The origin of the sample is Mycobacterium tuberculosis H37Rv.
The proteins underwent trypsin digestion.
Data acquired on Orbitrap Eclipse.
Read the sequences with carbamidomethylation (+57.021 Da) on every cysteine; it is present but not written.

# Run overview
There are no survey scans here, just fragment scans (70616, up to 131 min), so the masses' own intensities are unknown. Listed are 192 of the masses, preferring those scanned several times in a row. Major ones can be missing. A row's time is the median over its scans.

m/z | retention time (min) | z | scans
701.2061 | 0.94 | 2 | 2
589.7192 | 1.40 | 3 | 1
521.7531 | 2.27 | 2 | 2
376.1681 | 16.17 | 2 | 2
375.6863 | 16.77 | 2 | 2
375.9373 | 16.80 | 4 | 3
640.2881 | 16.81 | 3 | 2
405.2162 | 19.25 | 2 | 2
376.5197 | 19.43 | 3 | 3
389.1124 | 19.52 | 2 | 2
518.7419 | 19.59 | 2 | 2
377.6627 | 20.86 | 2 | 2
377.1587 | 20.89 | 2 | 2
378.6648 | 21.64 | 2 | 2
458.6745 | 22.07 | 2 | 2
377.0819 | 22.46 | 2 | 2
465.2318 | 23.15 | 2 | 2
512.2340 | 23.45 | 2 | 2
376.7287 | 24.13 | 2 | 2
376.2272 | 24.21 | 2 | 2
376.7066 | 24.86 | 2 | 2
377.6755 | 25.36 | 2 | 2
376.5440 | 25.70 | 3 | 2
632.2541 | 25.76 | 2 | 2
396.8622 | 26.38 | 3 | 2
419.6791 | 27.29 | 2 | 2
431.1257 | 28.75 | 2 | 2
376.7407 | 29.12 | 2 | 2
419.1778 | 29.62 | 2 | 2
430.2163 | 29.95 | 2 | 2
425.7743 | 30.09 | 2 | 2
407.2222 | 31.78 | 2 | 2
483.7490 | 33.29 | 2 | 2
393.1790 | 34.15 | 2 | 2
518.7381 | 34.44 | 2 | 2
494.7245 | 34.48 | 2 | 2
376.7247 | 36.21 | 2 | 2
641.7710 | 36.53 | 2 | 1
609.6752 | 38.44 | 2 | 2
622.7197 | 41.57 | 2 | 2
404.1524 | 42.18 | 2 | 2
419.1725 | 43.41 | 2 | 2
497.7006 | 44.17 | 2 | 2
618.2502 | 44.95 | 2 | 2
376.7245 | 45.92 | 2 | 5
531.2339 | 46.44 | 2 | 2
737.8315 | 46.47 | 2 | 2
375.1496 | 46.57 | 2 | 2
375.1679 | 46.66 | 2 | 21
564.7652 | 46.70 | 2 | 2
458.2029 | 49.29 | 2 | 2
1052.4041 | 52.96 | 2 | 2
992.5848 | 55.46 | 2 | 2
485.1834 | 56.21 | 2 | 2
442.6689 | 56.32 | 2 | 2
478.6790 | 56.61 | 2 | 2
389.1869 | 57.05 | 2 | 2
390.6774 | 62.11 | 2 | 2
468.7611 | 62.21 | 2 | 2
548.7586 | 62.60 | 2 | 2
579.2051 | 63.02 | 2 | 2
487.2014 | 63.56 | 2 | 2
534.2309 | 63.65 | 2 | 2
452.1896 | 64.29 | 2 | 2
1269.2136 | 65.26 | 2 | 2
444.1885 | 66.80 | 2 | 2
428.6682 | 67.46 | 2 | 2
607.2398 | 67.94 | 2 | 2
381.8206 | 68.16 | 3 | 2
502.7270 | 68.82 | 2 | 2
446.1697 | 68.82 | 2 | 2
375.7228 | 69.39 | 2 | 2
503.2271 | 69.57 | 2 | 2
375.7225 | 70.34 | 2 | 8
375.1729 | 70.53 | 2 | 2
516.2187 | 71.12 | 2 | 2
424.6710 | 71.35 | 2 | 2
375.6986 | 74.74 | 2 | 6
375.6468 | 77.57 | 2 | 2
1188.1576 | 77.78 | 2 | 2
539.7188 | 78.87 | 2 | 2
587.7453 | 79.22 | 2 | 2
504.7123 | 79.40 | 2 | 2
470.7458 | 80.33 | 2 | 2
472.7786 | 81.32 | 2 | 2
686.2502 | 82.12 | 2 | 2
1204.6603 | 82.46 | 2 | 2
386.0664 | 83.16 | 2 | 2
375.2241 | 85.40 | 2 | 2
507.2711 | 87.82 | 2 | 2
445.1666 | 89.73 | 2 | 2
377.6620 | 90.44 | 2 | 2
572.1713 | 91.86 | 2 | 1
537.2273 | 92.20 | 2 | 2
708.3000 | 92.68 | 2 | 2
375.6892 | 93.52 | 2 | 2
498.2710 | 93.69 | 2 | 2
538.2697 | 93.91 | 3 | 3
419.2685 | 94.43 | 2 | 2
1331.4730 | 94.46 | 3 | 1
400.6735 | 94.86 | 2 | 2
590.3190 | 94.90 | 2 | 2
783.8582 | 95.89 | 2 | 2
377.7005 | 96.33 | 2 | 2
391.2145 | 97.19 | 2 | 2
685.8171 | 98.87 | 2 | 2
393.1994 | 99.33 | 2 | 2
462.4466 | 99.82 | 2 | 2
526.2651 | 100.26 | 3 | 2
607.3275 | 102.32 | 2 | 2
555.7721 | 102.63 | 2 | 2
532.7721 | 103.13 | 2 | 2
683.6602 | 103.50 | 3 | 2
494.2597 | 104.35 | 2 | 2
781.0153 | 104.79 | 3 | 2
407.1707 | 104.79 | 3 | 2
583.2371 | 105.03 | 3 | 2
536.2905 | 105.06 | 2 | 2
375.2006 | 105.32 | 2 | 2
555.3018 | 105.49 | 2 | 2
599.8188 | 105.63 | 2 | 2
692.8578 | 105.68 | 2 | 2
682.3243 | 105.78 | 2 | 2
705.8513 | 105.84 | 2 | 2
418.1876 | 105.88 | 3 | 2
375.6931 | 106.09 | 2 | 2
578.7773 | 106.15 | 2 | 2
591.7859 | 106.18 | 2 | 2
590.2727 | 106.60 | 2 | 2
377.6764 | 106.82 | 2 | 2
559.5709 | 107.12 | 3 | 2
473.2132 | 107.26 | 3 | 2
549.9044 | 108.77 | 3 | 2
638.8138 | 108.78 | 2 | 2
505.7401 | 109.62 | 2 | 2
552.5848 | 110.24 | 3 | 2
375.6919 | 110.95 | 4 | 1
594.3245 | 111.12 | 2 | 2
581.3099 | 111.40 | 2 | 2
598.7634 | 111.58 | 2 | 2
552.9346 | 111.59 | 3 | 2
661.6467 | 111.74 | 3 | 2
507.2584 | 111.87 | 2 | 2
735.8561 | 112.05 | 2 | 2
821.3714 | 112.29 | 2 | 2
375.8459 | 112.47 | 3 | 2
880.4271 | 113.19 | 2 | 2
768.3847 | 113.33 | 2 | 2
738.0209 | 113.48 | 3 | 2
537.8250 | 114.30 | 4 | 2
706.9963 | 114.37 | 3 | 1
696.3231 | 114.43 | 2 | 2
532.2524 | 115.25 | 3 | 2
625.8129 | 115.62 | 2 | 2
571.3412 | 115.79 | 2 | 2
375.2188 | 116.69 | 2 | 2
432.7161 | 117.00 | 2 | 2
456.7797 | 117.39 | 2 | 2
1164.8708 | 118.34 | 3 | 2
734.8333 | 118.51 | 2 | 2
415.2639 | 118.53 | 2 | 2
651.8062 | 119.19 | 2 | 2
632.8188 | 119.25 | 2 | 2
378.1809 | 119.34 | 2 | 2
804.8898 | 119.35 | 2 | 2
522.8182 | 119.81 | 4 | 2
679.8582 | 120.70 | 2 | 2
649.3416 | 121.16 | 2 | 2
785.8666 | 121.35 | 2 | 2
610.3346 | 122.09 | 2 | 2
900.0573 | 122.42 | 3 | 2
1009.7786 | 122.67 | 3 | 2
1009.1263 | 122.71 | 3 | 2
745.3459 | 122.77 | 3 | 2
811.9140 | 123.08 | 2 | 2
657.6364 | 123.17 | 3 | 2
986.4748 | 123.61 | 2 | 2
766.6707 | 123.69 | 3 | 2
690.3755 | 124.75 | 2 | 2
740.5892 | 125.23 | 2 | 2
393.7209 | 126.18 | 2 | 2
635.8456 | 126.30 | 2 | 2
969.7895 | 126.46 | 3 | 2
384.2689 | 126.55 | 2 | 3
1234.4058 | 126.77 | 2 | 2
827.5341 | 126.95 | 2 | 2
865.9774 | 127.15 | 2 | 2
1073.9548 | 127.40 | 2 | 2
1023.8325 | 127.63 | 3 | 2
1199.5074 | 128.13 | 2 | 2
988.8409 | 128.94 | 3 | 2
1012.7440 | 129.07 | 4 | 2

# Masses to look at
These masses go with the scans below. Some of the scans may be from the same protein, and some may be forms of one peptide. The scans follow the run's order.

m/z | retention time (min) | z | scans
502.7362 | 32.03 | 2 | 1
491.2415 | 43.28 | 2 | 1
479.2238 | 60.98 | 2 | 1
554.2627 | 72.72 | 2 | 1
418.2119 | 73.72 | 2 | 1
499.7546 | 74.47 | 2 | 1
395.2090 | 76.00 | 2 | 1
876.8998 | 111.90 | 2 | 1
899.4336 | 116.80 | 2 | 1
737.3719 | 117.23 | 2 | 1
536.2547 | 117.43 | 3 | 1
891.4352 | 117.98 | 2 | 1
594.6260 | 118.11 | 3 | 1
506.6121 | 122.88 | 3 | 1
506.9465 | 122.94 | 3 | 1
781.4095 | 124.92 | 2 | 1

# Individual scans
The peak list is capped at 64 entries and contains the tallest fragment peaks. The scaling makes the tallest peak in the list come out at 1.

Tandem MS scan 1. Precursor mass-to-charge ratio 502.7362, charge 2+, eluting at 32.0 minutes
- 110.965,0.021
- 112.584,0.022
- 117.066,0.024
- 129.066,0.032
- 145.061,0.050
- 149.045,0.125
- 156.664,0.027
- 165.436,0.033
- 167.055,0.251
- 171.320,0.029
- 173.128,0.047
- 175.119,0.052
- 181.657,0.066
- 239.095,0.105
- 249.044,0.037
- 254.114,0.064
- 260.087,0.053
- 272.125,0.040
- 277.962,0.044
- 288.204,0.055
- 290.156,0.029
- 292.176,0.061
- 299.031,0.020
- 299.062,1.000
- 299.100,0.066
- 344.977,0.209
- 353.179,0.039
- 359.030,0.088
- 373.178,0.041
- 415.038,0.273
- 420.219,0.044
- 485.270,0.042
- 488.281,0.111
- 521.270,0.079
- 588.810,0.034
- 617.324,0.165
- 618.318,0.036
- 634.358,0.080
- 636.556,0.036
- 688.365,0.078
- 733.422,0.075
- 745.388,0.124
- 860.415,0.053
Marked peaks: 175.119 (y1+ +R); 288.204 (y2+ +L); 488.281 (y4+ +AE); 617.324 (y5+ +E); 688.365 (y6+ +A); 745.388 (y7+ +G); 860.415 (y8+ +D); 145.061 (b2+ +SG); 260.087 (b3+ +D); 299.100 (b4-H2O+); 117.066 (a2+); 254.114 (int AEA-H2O); 272.125 (int AEA)
Likeliest peptide: SGDGAEAELR
Confidence: 99%

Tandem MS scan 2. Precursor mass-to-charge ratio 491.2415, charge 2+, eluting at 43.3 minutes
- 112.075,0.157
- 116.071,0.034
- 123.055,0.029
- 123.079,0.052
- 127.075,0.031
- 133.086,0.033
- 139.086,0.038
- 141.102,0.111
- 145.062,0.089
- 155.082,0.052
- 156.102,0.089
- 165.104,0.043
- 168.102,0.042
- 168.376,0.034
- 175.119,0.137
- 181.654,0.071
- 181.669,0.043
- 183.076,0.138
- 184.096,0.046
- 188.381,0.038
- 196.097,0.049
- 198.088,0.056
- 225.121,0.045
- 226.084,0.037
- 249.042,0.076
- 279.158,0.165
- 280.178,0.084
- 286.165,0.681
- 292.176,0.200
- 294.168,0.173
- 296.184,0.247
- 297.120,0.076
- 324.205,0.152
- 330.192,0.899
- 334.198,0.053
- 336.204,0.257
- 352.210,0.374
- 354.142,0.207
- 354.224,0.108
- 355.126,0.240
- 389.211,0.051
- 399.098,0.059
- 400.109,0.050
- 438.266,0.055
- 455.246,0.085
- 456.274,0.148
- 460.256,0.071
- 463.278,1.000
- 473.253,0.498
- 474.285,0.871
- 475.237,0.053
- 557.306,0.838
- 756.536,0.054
Marked peaks: 175.119 (y1+ +R); 389.211 (y3+ +VD); 460.256 (y4+ +A); 557.306 (y5+ +P); 279.158 (y5++); 183.076 (b2+ +(-17.03)-QA); 297.120 (b3+ +N); 354.142 (b4+ +G); 155.082 (a2+)
Likeliest peptide: (-17.03)-QANGAPAVDR
Confidence: 99%

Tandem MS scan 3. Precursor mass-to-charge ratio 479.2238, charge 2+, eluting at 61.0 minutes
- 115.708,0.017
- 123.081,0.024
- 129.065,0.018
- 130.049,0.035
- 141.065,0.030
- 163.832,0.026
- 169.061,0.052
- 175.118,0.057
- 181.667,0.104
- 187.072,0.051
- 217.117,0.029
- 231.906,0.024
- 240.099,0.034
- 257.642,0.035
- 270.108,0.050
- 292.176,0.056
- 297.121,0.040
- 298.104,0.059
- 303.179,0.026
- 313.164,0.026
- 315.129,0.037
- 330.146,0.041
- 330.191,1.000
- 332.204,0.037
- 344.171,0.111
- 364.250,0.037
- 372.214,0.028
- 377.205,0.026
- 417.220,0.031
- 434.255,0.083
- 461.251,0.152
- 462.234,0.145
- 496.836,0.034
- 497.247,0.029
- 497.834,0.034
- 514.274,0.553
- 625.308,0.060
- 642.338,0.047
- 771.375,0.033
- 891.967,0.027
Marked peaks: 175.118 (y1+ +R); 303.179 (y2+ +Q); 417.220 (y3+ +N); 514.274 (y4+ +P); 257.642 (y4++); 642.338 (y5+ +Q); 771.375 (y6+ +E); 187.072 (b2+ +EG); 497.247 (y4-NH3+); 625.308 (y5-NH3+); 169.061 (b2-H2O+); 298.104 (b3-H2O+); 297.121 (int GEQ-H2O); 315.129 (int GEQ)
Likeliest peptide: EGEQPNQR
Confidence: 99%

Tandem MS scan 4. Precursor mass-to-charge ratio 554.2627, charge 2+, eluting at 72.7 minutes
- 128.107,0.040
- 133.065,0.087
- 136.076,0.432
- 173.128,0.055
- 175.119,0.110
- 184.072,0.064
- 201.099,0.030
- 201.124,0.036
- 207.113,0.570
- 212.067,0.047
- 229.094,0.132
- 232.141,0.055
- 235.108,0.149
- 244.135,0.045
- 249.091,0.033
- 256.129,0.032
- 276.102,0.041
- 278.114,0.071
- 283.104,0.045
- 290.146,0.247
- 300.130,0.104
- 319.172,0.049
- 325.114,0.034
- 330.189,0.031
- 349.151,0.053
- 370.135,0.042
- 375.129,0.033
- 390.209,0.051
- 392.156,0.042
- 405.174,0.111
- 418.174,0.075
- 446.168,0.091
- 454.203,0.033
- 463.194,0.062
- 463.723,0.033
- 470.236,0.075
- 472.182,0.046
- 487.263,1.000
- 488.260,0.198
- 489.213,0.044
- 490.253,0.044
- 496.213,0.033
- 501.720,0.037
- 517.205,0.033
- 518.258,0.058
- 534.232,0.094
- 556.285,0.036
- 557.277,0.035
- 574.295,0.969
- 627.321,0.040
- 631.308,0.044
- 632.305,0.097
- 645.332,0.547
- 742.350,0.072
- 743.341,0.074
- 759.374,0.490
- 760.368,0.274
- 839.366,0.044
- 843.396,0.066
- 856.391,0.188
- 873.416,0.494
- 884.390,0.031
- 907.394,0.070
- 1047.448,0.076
Marked peaks: 175.119 (y1+ +R); 232.141 (y2+ +G); 319.172 (y3+ +S); 390.209 (y4+ +A); 487.263 (y5+ +P); 244.135 (y5++); 574.295 (y6+ +S); 645.332 (y7+ +A); 759.374 (y8+ +N); 873.416 (y9+ +N); 235.108 (b2+ +AY); 349.151 (b3+ +N); 463.194 (b4+ +N); 534.232 (b5+ +A); 470.236 (y5-NH3+); 556.285 (y6-H2O+); 627.321 (y7-H2O+); 742.350 (y8-NH3+); 856.391 (y9-NH3+); 446.168 (b4-NH3+); 517.205 (b5-NH3+); 207.113 (a2+); 201.099 (int NN-CO); 229.094 (int NN); 256.129 (int ASP); 278.114 (int YN); 300.130 (int NNA); 392.156 (int YNN); 136.076 (imm. Y)
Likeliest peptide: AYNNASPASGR
Confidence: 99%

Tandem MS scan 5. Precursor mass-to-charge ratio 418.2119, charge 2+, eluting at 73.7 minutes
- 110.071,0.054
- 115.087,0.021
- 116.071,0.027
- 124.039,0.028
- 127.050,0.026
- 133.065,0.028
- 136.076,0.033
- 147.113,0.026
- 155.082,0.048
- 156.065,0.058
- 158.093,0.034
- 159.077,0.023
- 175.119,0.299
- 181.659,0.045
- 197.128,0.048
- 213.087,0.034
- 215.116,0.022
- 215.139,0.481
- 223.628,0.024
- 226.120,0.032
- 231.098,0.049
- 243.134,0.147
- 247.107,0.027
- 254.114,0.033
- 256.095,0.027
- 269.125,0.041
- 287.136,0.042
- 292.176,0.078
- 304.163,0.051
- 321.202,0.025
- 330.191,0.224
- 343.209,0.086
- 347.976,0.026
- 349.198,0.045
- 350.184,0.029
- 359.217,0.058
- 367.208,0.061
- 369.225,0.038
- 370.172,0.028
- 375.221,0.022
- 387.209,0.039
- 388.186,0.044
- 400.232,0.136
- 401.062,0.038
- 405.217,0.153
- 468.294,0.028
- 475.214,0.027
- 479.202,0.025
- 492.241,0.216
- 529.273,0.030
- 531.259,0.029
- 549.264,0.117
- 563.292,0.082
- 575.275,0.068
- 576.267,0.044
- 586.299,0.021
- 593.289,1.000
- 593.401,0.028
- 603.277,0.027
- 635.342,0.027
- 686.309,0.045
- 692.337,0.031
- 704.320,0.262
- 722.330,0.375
Marked peaks: 175.119 (y1+ +R); 304.163 (y2+ +E); 492.241 (y4+ +ST); 593.289 (y5+ +T); 722.330 (y6+ +E); 243.134 (b2+ +LE); 158.093 (y1-NH3+); 287.136 (y2-NH3+); 388.186 (y3-NH3+); 475.214 (y4-NH3+); 575.275 (y5-H2O+); 576.267 (y5-NH3+); 704.320 (y6-H2O+); 215.139 (a2+); 213.087 (int ET-H2O); 231.098 (int ET)
Likeliest peptide: LETSTER
Confidence: 99%

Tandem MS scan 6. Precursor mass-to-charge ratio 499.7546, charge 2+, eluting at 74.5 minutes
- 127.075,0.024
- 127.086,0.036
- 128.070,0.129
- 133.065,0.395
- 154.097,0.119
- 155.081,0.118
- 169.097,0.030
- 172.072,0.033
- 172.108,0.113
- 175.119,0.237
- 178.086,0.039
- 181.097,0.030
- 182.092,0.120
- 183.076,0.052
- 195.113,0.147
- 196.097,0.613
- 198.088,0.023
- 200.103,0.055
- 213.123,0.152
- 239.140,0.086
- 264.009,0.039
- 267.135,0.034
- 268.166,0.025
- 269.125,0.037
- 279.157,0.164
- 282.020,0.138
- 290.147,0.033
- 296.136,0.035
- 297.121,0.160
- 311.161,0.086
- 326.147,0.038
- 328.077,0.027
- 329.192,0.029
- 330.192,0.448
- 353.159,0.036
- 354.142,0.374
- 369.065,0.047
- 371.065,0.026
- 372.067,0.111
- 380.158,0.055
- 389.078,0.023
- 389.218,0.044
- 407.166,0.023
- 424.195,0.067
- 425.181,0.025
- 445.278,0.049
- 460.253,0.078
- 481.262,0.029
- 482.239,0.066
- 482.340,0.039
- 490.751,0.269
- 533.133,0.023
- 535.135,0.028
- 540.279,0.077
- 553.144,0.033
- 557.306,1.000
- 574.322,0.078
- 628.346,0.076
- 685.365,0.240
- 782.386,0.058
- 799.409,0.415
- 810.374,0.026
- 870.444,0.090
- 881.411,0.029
Relative to scan 2, this peptide measures about 17.03 Da heavier. Recurring here: that scan's y1+, y3+, y4+, y5+ and y5++. Moved by the same mass: scan 2's b2+ to 200.103.
Marked peaks: 175.119 (y1+ +R); 290.147 (y2+ +D); 389.218 (y3+ +V); 460.253 (y4+ +A); 557.306 (y5+ +P); 279.157 (y5++); 628.346 (y6+ +A); 685.365 (y7+ +G); 799.409 (y8+ +N); 870.444 (y9+ +A); 200.103 (b2+ +QA); 540.279 (y5-NH3+); 782.386 (y8-NH3+); 182.092 (b2-H2O+); 183.076 (b2-NH3+); 296.136 (b3-H2O+); 297.121 (b3-NH3+); 353.159 (b4-H2O+); 354.142 (b4-NH3+); 424.195 (b5-H2O+); 425.181 (b5-NH3+); 172.108 (a2+); 490.751 (precursor-H2O++); 169.097 (int AP); 172.072 (int NG); 268.166 (int PAV)
Likeliest peptide: QANGAPAVDR
Confidence: 99%

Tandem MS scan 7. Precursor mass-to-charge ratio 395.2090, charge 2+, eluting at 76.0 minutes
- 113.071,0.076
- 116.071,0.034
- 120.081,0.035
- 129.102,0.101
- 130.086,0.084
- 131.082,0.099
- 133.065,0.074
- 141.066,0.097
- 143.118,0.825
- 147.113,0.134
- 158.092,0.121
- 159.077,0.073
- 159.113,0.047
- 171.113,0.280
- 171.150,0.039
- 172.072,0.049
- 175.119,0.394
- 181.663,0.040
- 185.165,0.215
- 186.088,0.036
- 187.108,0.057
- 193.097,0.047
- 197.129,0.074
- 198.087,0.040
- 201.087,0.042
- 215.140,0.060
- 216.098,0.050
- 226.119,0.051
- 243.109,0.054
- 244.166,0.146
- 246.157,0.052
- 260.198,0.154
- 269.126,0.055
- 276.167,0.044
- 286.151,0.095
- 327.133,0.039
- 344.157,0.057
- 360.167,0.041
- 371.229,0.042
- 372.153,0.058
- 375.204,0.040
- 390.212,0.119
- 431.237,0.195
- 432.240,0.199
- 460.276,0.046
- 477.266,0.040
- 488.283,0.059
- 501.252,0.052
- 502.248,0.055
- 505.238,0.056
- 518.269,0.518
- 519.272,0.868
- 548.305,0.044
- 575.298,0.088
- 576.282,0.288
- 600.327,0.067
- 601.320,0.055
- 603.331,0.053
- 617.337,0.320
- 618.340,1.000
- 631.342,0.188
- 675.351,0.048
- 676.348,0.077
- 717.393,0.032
Marked peaks: 147.113 (y1+ +K); 260.198 (y2+ +L); 460.276 (y4+ +AE); 631.342 (y6+ +GN); 159.077 (b2+ +GT); 216.098 (b3+ +G); 129.102 (y1-H2O+); 130.086 (y1-NH3+); 371.229 (y3-H2O+); 141.066 (b2-H2O+); 198.087 (b3-H2O+); 131.082 (a2+)
Likeliest peptide: GTGNAELK
Confidence: 90%

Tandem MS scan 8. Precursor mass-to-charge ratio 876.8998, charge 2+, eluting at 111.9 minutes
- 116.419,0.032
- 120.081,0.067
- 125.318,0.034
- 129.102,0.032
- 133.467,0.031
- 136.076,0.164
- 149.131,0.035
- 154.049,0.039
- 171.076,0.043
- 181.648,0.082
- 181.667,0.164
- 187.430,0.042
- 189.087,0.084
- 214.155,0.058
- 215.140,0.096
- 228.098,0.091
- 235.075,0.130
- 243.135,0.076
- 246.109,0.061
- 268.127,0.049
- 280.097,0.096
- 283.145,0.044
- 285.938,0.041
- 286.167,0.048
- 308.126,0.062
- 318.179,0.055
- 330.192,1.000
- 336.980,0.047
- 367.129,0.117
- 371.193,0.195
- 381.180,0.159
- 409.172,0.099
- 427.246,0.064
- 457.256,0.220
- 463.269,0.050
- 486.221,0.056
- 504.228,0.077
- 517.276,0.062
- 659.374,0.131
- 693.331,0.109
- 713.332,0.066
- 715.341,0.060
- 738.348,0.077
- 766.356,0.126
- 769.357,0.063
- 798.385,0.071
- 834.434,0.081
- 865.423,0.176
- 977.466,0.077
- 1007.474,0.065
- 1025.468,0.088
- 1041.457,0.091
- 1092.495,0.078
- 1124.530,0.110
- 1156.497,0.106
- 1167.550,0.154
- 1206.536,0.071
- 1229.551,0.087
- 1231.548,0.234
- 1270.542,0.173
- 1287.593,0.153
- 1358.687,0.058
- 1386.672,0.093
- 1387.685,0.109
Marked peaks: 280.097 (y2+ +M(+15.99)N); 367.129 (y3+ +S); 1231.548 (y11+); 189.087 (b2+ +TS); 246.109 (b3+ +G); 409.172 (b4+ +Y); 1025.468 (b10+); 1124.530 (b11+ +V); 1287.593 (b12+ +Y); 1386.672 (b13+ +V); 1167.550 (y11-CH4SO+); 171.076 (b2-H2O+); 228.098 (b3-H2O+); 504.228 (b10-H2O++); 381.180 (a4+); 308.126 (int SGY); 136.076 (imm. Y); 1387.685 (b13+ isotope)
Likeliest peptide: TSGYLPGPHDVYVSM(+15.99)N
Confidence: 99%

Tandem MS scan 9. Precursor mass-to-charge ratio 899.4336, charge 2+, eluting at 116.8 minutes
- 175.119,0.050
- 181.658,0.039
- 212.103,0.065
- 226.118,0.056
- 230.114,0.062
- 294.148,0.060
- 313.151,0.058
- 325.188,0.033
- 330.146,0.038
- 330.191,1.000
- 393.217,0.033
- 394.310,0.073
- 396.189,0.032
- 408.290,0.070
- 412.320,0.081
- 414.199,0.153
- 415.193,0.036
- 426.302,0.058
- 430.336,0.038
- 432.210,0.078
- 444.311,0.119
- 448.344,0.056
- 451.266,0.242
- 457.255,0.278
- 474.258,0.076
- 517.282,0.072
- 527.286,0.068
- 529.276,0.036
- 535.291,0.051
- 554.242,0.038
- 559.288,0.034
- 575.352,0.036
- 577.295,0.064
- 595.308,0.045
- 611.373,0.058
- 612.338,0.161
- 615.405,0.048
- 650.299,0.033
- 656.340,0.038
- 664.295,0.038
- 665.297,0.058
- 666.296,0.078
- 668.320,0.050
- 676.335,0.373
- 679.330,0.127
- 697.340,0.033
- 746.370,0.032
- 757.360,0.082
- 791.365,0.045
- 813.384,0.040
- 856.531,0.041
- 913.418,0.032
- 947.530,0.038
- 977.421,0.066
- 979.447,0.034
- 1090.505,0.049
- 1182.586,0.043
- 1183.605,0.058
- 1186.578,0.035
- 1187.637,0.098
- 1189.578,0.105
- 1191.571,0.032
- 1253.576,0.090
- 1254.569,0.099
Marked peaks: 294.148 (y2+ +M(+15.99)K); 393.217 (y3+ +V); 676.335 (y6+ +PGE); 791.365 (y7+ +D); 977.421 (y9+ +DA); 1090.505 (y10+ +I); 1253.576 (y11+ +Y); 432.210 (b4+); 612.338 (y6-CH4SO+); 1189.578 (y11-CH4SO+); 313.151 (b3-H2O+); 414.199 (b4-H2O+); 527.286 (b5-H2O+); 1254.569 (y11+ isotope)
Likeliest peptide: TTQTIYIDADPGEVM(+15.99)K
Confidence: 98%

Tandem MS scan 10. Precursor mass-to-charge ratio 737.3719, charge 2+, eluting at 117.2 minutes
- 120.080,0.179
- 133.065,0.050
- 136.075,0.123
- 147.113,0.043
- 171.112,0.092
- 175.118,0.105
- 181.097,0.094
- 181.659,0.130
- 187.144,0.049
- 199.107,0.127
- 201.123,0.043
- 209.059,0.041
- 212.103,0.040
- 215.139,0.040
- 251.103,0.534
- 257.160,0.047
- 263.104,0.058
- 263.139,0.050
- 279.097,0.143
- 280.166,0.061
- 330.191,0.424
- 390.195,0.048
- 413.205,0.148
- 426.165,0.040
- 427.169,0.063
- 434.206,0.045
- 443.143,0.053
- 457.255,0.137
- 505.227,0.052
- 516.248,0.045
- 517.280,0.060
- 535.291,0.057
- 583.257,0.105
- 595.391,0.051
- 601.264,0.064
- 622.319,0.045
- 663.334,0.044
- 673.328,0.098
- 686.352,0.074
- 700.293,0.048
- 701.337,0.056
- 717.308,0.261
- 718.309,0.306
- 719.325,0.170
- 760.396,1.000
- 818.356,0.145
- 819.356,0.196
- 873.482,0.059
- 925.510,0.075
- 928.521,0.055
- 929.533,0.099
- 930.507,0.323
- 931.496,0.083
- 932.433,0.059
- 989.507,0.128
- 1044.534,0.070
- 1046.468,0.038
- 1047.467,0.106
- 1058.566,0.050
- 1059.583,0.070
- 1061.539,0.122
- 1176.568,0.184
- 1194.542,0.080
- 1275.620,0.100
Marked peaks: 175.118 (y1+ +R); 535.291 (y5+); 663.334 (y7+ +GA); 760.396 (y8+ +P); 873.482 (y9+ +I); 930.507 (y10+ +G); 1061.539 (y11+ +M); 1176.568 (y12+ +D); 1275.620 (y13+ +V); 199.107 (b2+ +PT); 413.205 (b4+ +VD); 601.264 (b6+ +MG); 517.280 (y5-H2O+); 1044.534 (y11-NH3+); 181.097 (b2-H2O+); 280.166 (b3-H2O+); 583.257 (b6-H2O+); 171.112 (a2+)
Likeliest peptide: PTVDMGIPGASVSSR
Confidence: 99%

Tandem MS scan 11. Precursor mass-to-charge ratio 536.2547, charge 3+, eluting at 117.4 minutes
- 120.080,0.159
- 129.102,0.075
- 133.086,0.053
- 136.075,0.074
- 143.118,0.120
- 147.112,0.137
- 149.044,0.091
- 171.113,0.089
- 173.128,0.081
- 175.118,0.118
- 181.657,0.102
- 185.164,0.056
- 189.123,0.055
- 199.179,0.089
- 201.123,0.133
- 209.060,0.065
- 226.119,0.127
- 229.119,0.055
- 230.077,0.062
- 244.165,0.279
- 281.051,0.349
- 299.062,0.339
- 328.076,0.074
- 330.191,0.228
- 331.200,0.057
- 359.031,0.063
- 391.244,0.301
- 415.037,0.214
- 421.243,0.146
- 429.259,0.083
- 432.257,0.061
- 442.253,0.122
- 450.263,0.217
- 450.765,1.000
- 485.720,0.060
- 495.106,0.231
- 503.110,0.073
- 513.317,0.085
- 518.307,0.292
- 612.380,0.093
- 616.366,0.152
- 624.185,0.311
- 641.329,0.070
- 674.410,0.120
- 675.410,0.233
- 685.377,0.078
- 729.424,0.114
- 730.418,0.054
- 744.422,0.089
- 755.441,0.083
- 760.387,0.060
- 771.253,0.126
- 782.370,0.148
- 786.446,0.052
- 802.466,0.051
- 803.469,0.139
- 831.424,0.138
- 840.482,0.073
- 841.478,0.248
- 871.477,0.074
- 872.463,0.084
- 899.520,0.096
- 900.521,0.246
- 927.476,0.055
Marked peaks: 147.112 (y1+ +K); 244.165 (y2+ +P); 229.119 (b2+ +EV); 129.102 (y1-H2O+); 201.123 (a2+); 136.075 (imm. Y)
Likeliest peptide: EVEILEADDEGYPK
Confidence: 60%

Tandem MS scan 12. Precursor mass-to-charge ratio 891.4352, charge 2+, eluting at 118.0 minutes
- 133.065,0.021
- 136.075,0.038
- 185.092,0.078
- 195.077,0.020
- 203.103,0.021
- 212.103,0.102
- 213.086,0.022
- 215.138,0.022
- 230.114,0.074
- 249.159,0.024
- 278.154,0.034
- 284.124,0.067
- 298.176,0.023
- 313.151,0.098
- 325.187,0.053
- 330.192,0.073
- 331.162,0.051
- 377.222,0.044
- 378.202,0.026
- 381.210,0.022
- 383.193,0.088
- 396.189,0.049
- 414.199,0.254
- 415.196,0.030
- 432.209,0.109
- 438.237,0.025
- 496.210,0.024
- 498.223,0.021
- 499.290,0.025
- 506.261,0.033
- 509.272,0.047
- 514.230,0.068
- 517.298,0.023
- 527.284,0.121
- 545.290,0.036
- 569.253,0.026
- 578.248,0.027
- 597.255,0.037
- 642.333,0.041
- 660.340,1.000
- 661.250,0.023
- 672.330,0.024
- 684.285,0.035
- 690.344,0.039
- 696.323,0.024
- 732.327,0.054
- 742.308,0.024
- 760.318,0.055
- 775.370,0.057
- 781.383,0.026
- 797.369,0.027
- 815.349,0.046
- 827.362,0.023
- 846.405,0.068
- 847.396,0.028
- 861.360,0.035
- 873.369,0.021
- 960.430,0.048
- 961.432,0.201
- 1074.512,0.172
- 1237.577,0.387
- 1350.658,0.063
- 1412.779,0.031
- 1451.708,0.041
Against scan 9, this peptide measures about 16.00 Da lighter. Recurring here: scan 9's b4+. Shifted by that mass: that scan's y2+ to 278.154, y3+ to 377.222, y6+ to 660.340, y7+ to 775.370, y9+ to 961.432.
Marked peaks: 278.154 (y2+ +MK); 377.222 (y3+ +V); 506.261 (y4+ +E); 660.340 (y6+ +PG); 775.370 (y7+ +D); 846.405 (y8+ +A); 961.432 (y9+ +D); 1074.512 (y10+ +I); 1237.577 (y11+ +Y); 1350.658 (y12+ +I); 1451.708 (y13+ +T); 203.103 (b2+ +TT); 331.162 (b3+ +Q); 432.209 (b4+ +T); 545.290 (b5+ +I); 642.333 (y6-H2O+); 415.196 (y8-NH3++); 781.383 (y14-H2O++); 185.092 (b2-H2O+); 313.151 (b3-H2O+); 414.199 (b4-H2O+); 527.284 (b5-H2O+); 690.344 (b6-H2O+); 517.298 (a5+); 212.103 (int TQ-H2O); 213.086 (int DP); 215.138 (int TI); 230.114 (int TQ); 284.124 (int ADP); 378.202 (int TIY); 383.193 (int PGEV); 514.230 (int PGEVM); 136.075 (imm. Y)
Likeliest peptide: TTQTIYIDADPGEVMK
Confidence: 99%

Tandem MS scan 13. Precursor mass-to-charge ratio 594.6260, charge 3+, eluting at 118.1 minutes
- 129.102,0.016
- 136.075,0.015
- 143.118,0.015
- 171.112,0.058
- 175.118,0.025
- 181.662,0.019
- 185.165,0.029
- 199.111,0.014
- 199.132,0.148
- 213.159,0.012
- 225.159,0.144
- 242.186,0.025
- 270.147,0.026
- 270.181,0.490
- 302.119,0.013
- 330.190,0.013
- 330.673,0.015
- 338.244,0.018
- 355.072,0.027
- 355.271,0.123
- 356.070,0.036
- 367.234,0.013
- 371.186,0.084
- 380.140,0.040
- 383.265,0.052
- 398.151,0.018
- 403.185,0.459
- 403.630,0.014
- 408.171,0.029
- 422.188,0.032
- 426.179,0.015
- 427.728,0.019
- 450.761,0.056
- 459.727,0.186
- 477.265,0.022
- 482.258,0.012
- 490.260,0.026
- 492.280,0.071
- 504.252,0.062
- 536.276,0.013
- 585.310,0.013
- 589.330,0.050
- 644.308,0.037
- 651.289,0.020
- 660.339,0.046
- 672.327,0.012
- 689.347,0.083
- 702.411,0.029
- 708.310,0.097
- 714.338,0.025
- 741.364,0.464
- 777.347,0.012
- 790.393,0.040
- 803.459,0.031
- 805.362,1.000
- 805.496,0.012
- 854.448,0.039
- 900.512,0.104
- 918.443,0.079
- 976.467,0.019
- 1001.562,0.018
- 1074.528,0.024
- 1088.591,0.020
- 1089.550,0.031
Marked peaks: 660.339 (y6+); 330.673 (y6++); 1074.528 (y10+); 790.393 (y14++); 129.102 (y1-H2O+); 918.443 (b8-H2O+); 136.075 (imm. Y)
Likeliest peptide: TTQTIYIDADPGEVMK
Confidence: 60%
Likely co-fragmented peptide: LGVLPGM(+15.99)GGSQR (2+), giving 171.112 (b2+); 175.118 (y1+); 270.181 (b3+); 383.265 (b4+); 504.252 (y5+); 651.289 (y6+); 708.310 (y7+); 805.362 (y8+)

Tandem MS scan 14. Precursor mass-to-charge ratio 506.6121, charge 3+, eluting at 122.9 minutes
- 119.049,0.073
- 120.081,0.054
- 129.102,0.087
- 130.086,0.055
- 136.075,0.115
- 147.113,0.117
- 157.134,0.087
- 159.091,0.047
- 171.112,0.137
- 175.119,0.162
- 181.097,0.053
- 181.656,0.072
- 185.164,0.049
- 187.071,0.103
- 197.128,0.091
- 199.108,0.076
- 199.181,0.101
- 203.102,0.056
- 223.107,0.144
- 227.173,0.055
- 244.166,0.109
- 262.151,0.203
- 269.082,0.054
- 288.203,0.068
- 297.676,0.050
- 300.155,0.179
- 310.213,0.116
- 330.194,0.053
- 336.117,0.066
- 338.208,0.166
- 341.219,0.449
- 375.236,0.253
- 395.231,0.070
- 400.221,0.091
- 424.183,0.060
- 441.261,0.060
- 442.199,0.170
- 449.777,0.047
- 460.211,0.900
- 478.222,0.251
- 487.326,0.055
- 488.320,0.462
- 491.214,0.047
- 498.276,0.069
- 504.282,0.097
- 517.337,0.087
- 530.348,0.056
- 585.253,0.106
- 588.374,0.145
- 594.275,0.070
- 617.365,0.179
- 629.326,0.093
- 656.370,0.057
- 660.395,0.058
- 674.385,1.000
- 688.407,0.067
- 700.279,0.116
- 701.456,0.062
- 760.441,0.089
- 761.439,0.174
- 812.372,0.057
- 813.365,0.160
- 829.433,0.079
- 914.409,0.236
Marked peaks: 147.113 (y1+ +K); 244.166 (y2+ +P); 341.219 (y3+ +P); 171.112 (y3++); 504.282 (y4+ +Y); 617.365 (y5+ +L); 688.407 (y6+ +A); 395.231 (y7++ +T); 227.173 (b2+ +IL); 129.102 (y1-H2O+); 130.086 (y1-NH3+); 199.181 (a2+); 136.075 (imm. Y)
Likeliest peptide: ILSGGVDSTALYPPK
Confidence: 99%

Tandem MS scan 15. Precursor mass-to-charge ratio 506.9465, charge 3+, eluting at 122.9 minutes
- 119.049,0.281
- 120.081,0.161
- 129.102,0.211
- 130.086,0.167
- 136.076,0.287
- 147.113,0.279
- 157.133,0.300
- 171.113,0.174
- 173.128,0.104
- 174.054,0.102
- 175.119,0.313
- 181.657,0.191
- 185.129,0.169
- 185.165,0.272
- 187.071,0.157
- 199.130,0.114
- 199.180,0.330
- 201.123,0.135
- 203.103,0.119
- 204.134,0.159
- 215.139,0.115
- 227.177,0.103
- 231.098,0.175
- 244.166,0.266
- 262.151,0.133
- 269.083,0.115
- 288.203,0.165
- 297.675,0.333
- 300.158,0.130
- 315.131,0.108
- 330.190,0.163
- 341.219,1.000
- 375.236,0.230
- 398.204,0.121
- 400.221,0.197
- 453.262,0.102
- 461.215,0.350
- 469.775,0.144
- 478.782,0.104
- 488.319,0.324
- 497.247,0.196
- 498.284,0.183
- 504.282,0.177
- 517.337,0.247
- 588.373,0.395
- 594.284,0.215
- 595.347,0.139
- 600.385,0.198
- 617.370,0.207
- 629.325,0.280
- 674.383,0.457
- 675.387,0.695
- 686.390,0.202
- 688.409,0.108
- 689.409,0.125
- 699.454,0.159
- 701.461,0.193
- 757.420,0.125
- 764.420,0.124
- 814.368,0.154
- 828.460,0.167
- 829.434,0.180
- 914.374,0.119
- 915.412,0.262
Marked peaks: 147.113 (y1+ +K); 244.166 (y2+ +P); 341.219 (y3+ +P); 171.113 (y3++); 504.282 (y4+ +Y); 617.370 (y5+ +L); 688.409 (y6+ +A); 227.177 (b2+ +IL); 129.102 (y1-H2O+); 130.086 (y1-NH3+); 199.180 (a2+); 136.076 (imm. Y); 689.409 (y6+ isotope)
Likeliest peptide: ILSGGVDSTALYPPK picked at isotope +1
Confidence: 99%

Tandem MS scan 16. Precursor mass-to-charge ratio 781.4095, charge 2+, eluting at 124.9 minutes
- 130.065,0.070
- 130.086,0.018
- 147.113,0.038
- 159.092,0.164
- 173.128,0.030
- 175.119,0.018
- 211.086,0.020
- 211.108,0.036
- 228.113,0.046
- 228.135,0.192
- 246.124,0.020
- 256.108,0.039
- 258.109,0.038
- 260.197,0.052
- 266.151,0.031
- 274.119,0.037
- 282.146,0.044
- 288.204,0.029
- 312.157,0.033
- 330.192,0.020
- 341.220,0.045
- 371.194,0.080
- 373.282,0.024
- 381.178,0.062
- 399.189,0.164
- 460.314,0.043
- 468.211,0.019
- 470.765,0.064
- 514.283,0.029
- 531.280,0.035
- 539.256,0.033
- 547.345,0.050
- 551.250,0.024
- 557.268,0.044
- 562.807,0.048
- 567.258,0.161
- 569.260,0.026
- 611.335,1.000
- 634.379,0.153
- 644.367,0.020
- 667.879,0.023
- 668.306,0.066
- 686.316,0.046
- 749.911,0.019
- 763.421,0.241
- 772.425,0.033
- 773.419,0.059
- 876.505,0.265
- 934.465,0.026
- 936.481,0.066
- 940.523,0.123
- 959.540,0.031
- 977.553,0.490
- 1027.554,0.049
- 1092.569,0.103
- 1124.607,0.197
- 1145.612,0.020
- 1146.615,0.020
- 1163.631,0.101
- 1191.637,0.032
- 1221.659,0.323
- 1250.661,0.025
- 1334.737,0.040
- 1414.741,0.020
Marked peaks: 147.113 (y1+ +K); 260.197 (y2+ +L); 373.282 (y3+ +L); 460.314 (y4+ +S); 547.345 (y5+ +S); 634.379 (y6+ +S); 763.421 (y7+ +E); 876.505 (y8+ +L); 977.553 (y9+ +T); 1163.631 (y10+ +W); 1250.661 (y11+ +S); 312.157 (b3+ +(-17.03)-QSL); 399.189 (b4+ +S); 686.316 (b6+ +WT); 130.086 (y1-NH3+); 959.540 (y9-H2O+); 1145.612 (y10-H2O+); 1146.615 (y10-NH3+); 381.178 (b4-H2O+); 567.258 (b5-H2O+); 668.306 (b6-H2O+); 371.194 (a4+); 246.124 (int SW-CO); 256.108 (int SW-H2O); 274.119 (int SW); 159.092 (imm. W)
Likeliest peptide: (-17.03)-QSLSWTLESSSLLK
Confidence: 99%
Likely co-fragmented peptide: VQLPPSPAGAVQELR (2+), giving 175.119 (y1+); 228.135 (b2+); 288.204 (y2+); 341.220 (b3+); 940.523 (y9+); 1027.554 (y10+); 1124.607 (y11+); 1221.659 (y12+); 1334.737 (y13+)

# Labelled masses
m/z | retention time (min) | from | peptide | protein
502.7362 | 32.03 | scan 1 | SGDGAEAELR | rho
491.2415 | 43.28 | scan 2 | (-17.03)-QANGAPAVDR | rho
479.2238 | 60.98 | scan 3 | EGEQPNQR | rho
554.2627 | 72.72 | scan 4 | AYNNASPASGR | rho
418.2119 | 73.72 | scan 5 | LETSTER | rho
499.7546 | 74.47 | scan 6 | QANGAPAVDR | rho
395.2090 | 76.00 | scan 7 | GTGNAELK | rho
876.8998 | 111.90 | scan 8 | TSGYLPGPHDVYVSM(+15.99)N | rho
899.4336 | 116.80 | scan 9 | TTQTIYIDADPGEVM(+15.99)K | TB16.3
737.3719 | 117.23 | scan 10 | PTVDMGIPGASVSSR | ispH2
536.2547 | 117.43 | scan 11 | EVEILEADDEGYPK (uncertain) | TB16.3, if the peptide is right
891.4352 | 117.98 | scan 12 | TTQTIYIDADPGEVMK | TB16.3
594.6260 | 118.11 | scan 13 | TTQTIYIDADPGEVMK (uncertain) | TB16.3, if the peptide is right
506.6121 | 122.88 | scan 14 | ILSGGVDSTALYPPK | rho
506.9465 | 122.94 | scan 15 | ILSGGVDSTALYPPK picked at isotope +1 | rho
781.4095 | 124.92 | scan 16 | (-17.03)-QSLSWTLESSSLLK | TB16.3

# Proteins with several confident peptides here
- Scans 1, 2, 3, 4, 5, 6, 7, 8, 14 and 15: 8 peptides of Transcription termination factor Rho (rho, P9WHF3). These scans cover residues 75-84, 209-218, 241-256, 278-285, 325-331, 448-473 and 512-519 of its 602 residues.
- Scans 9, 12 and 16: 2 peptides of Conserved protein TB16.3 (TB16.3, O53519). These scans cover residues 5-20 and 76-89 of its 144 residues. Scans 11 and 13 may belong here too.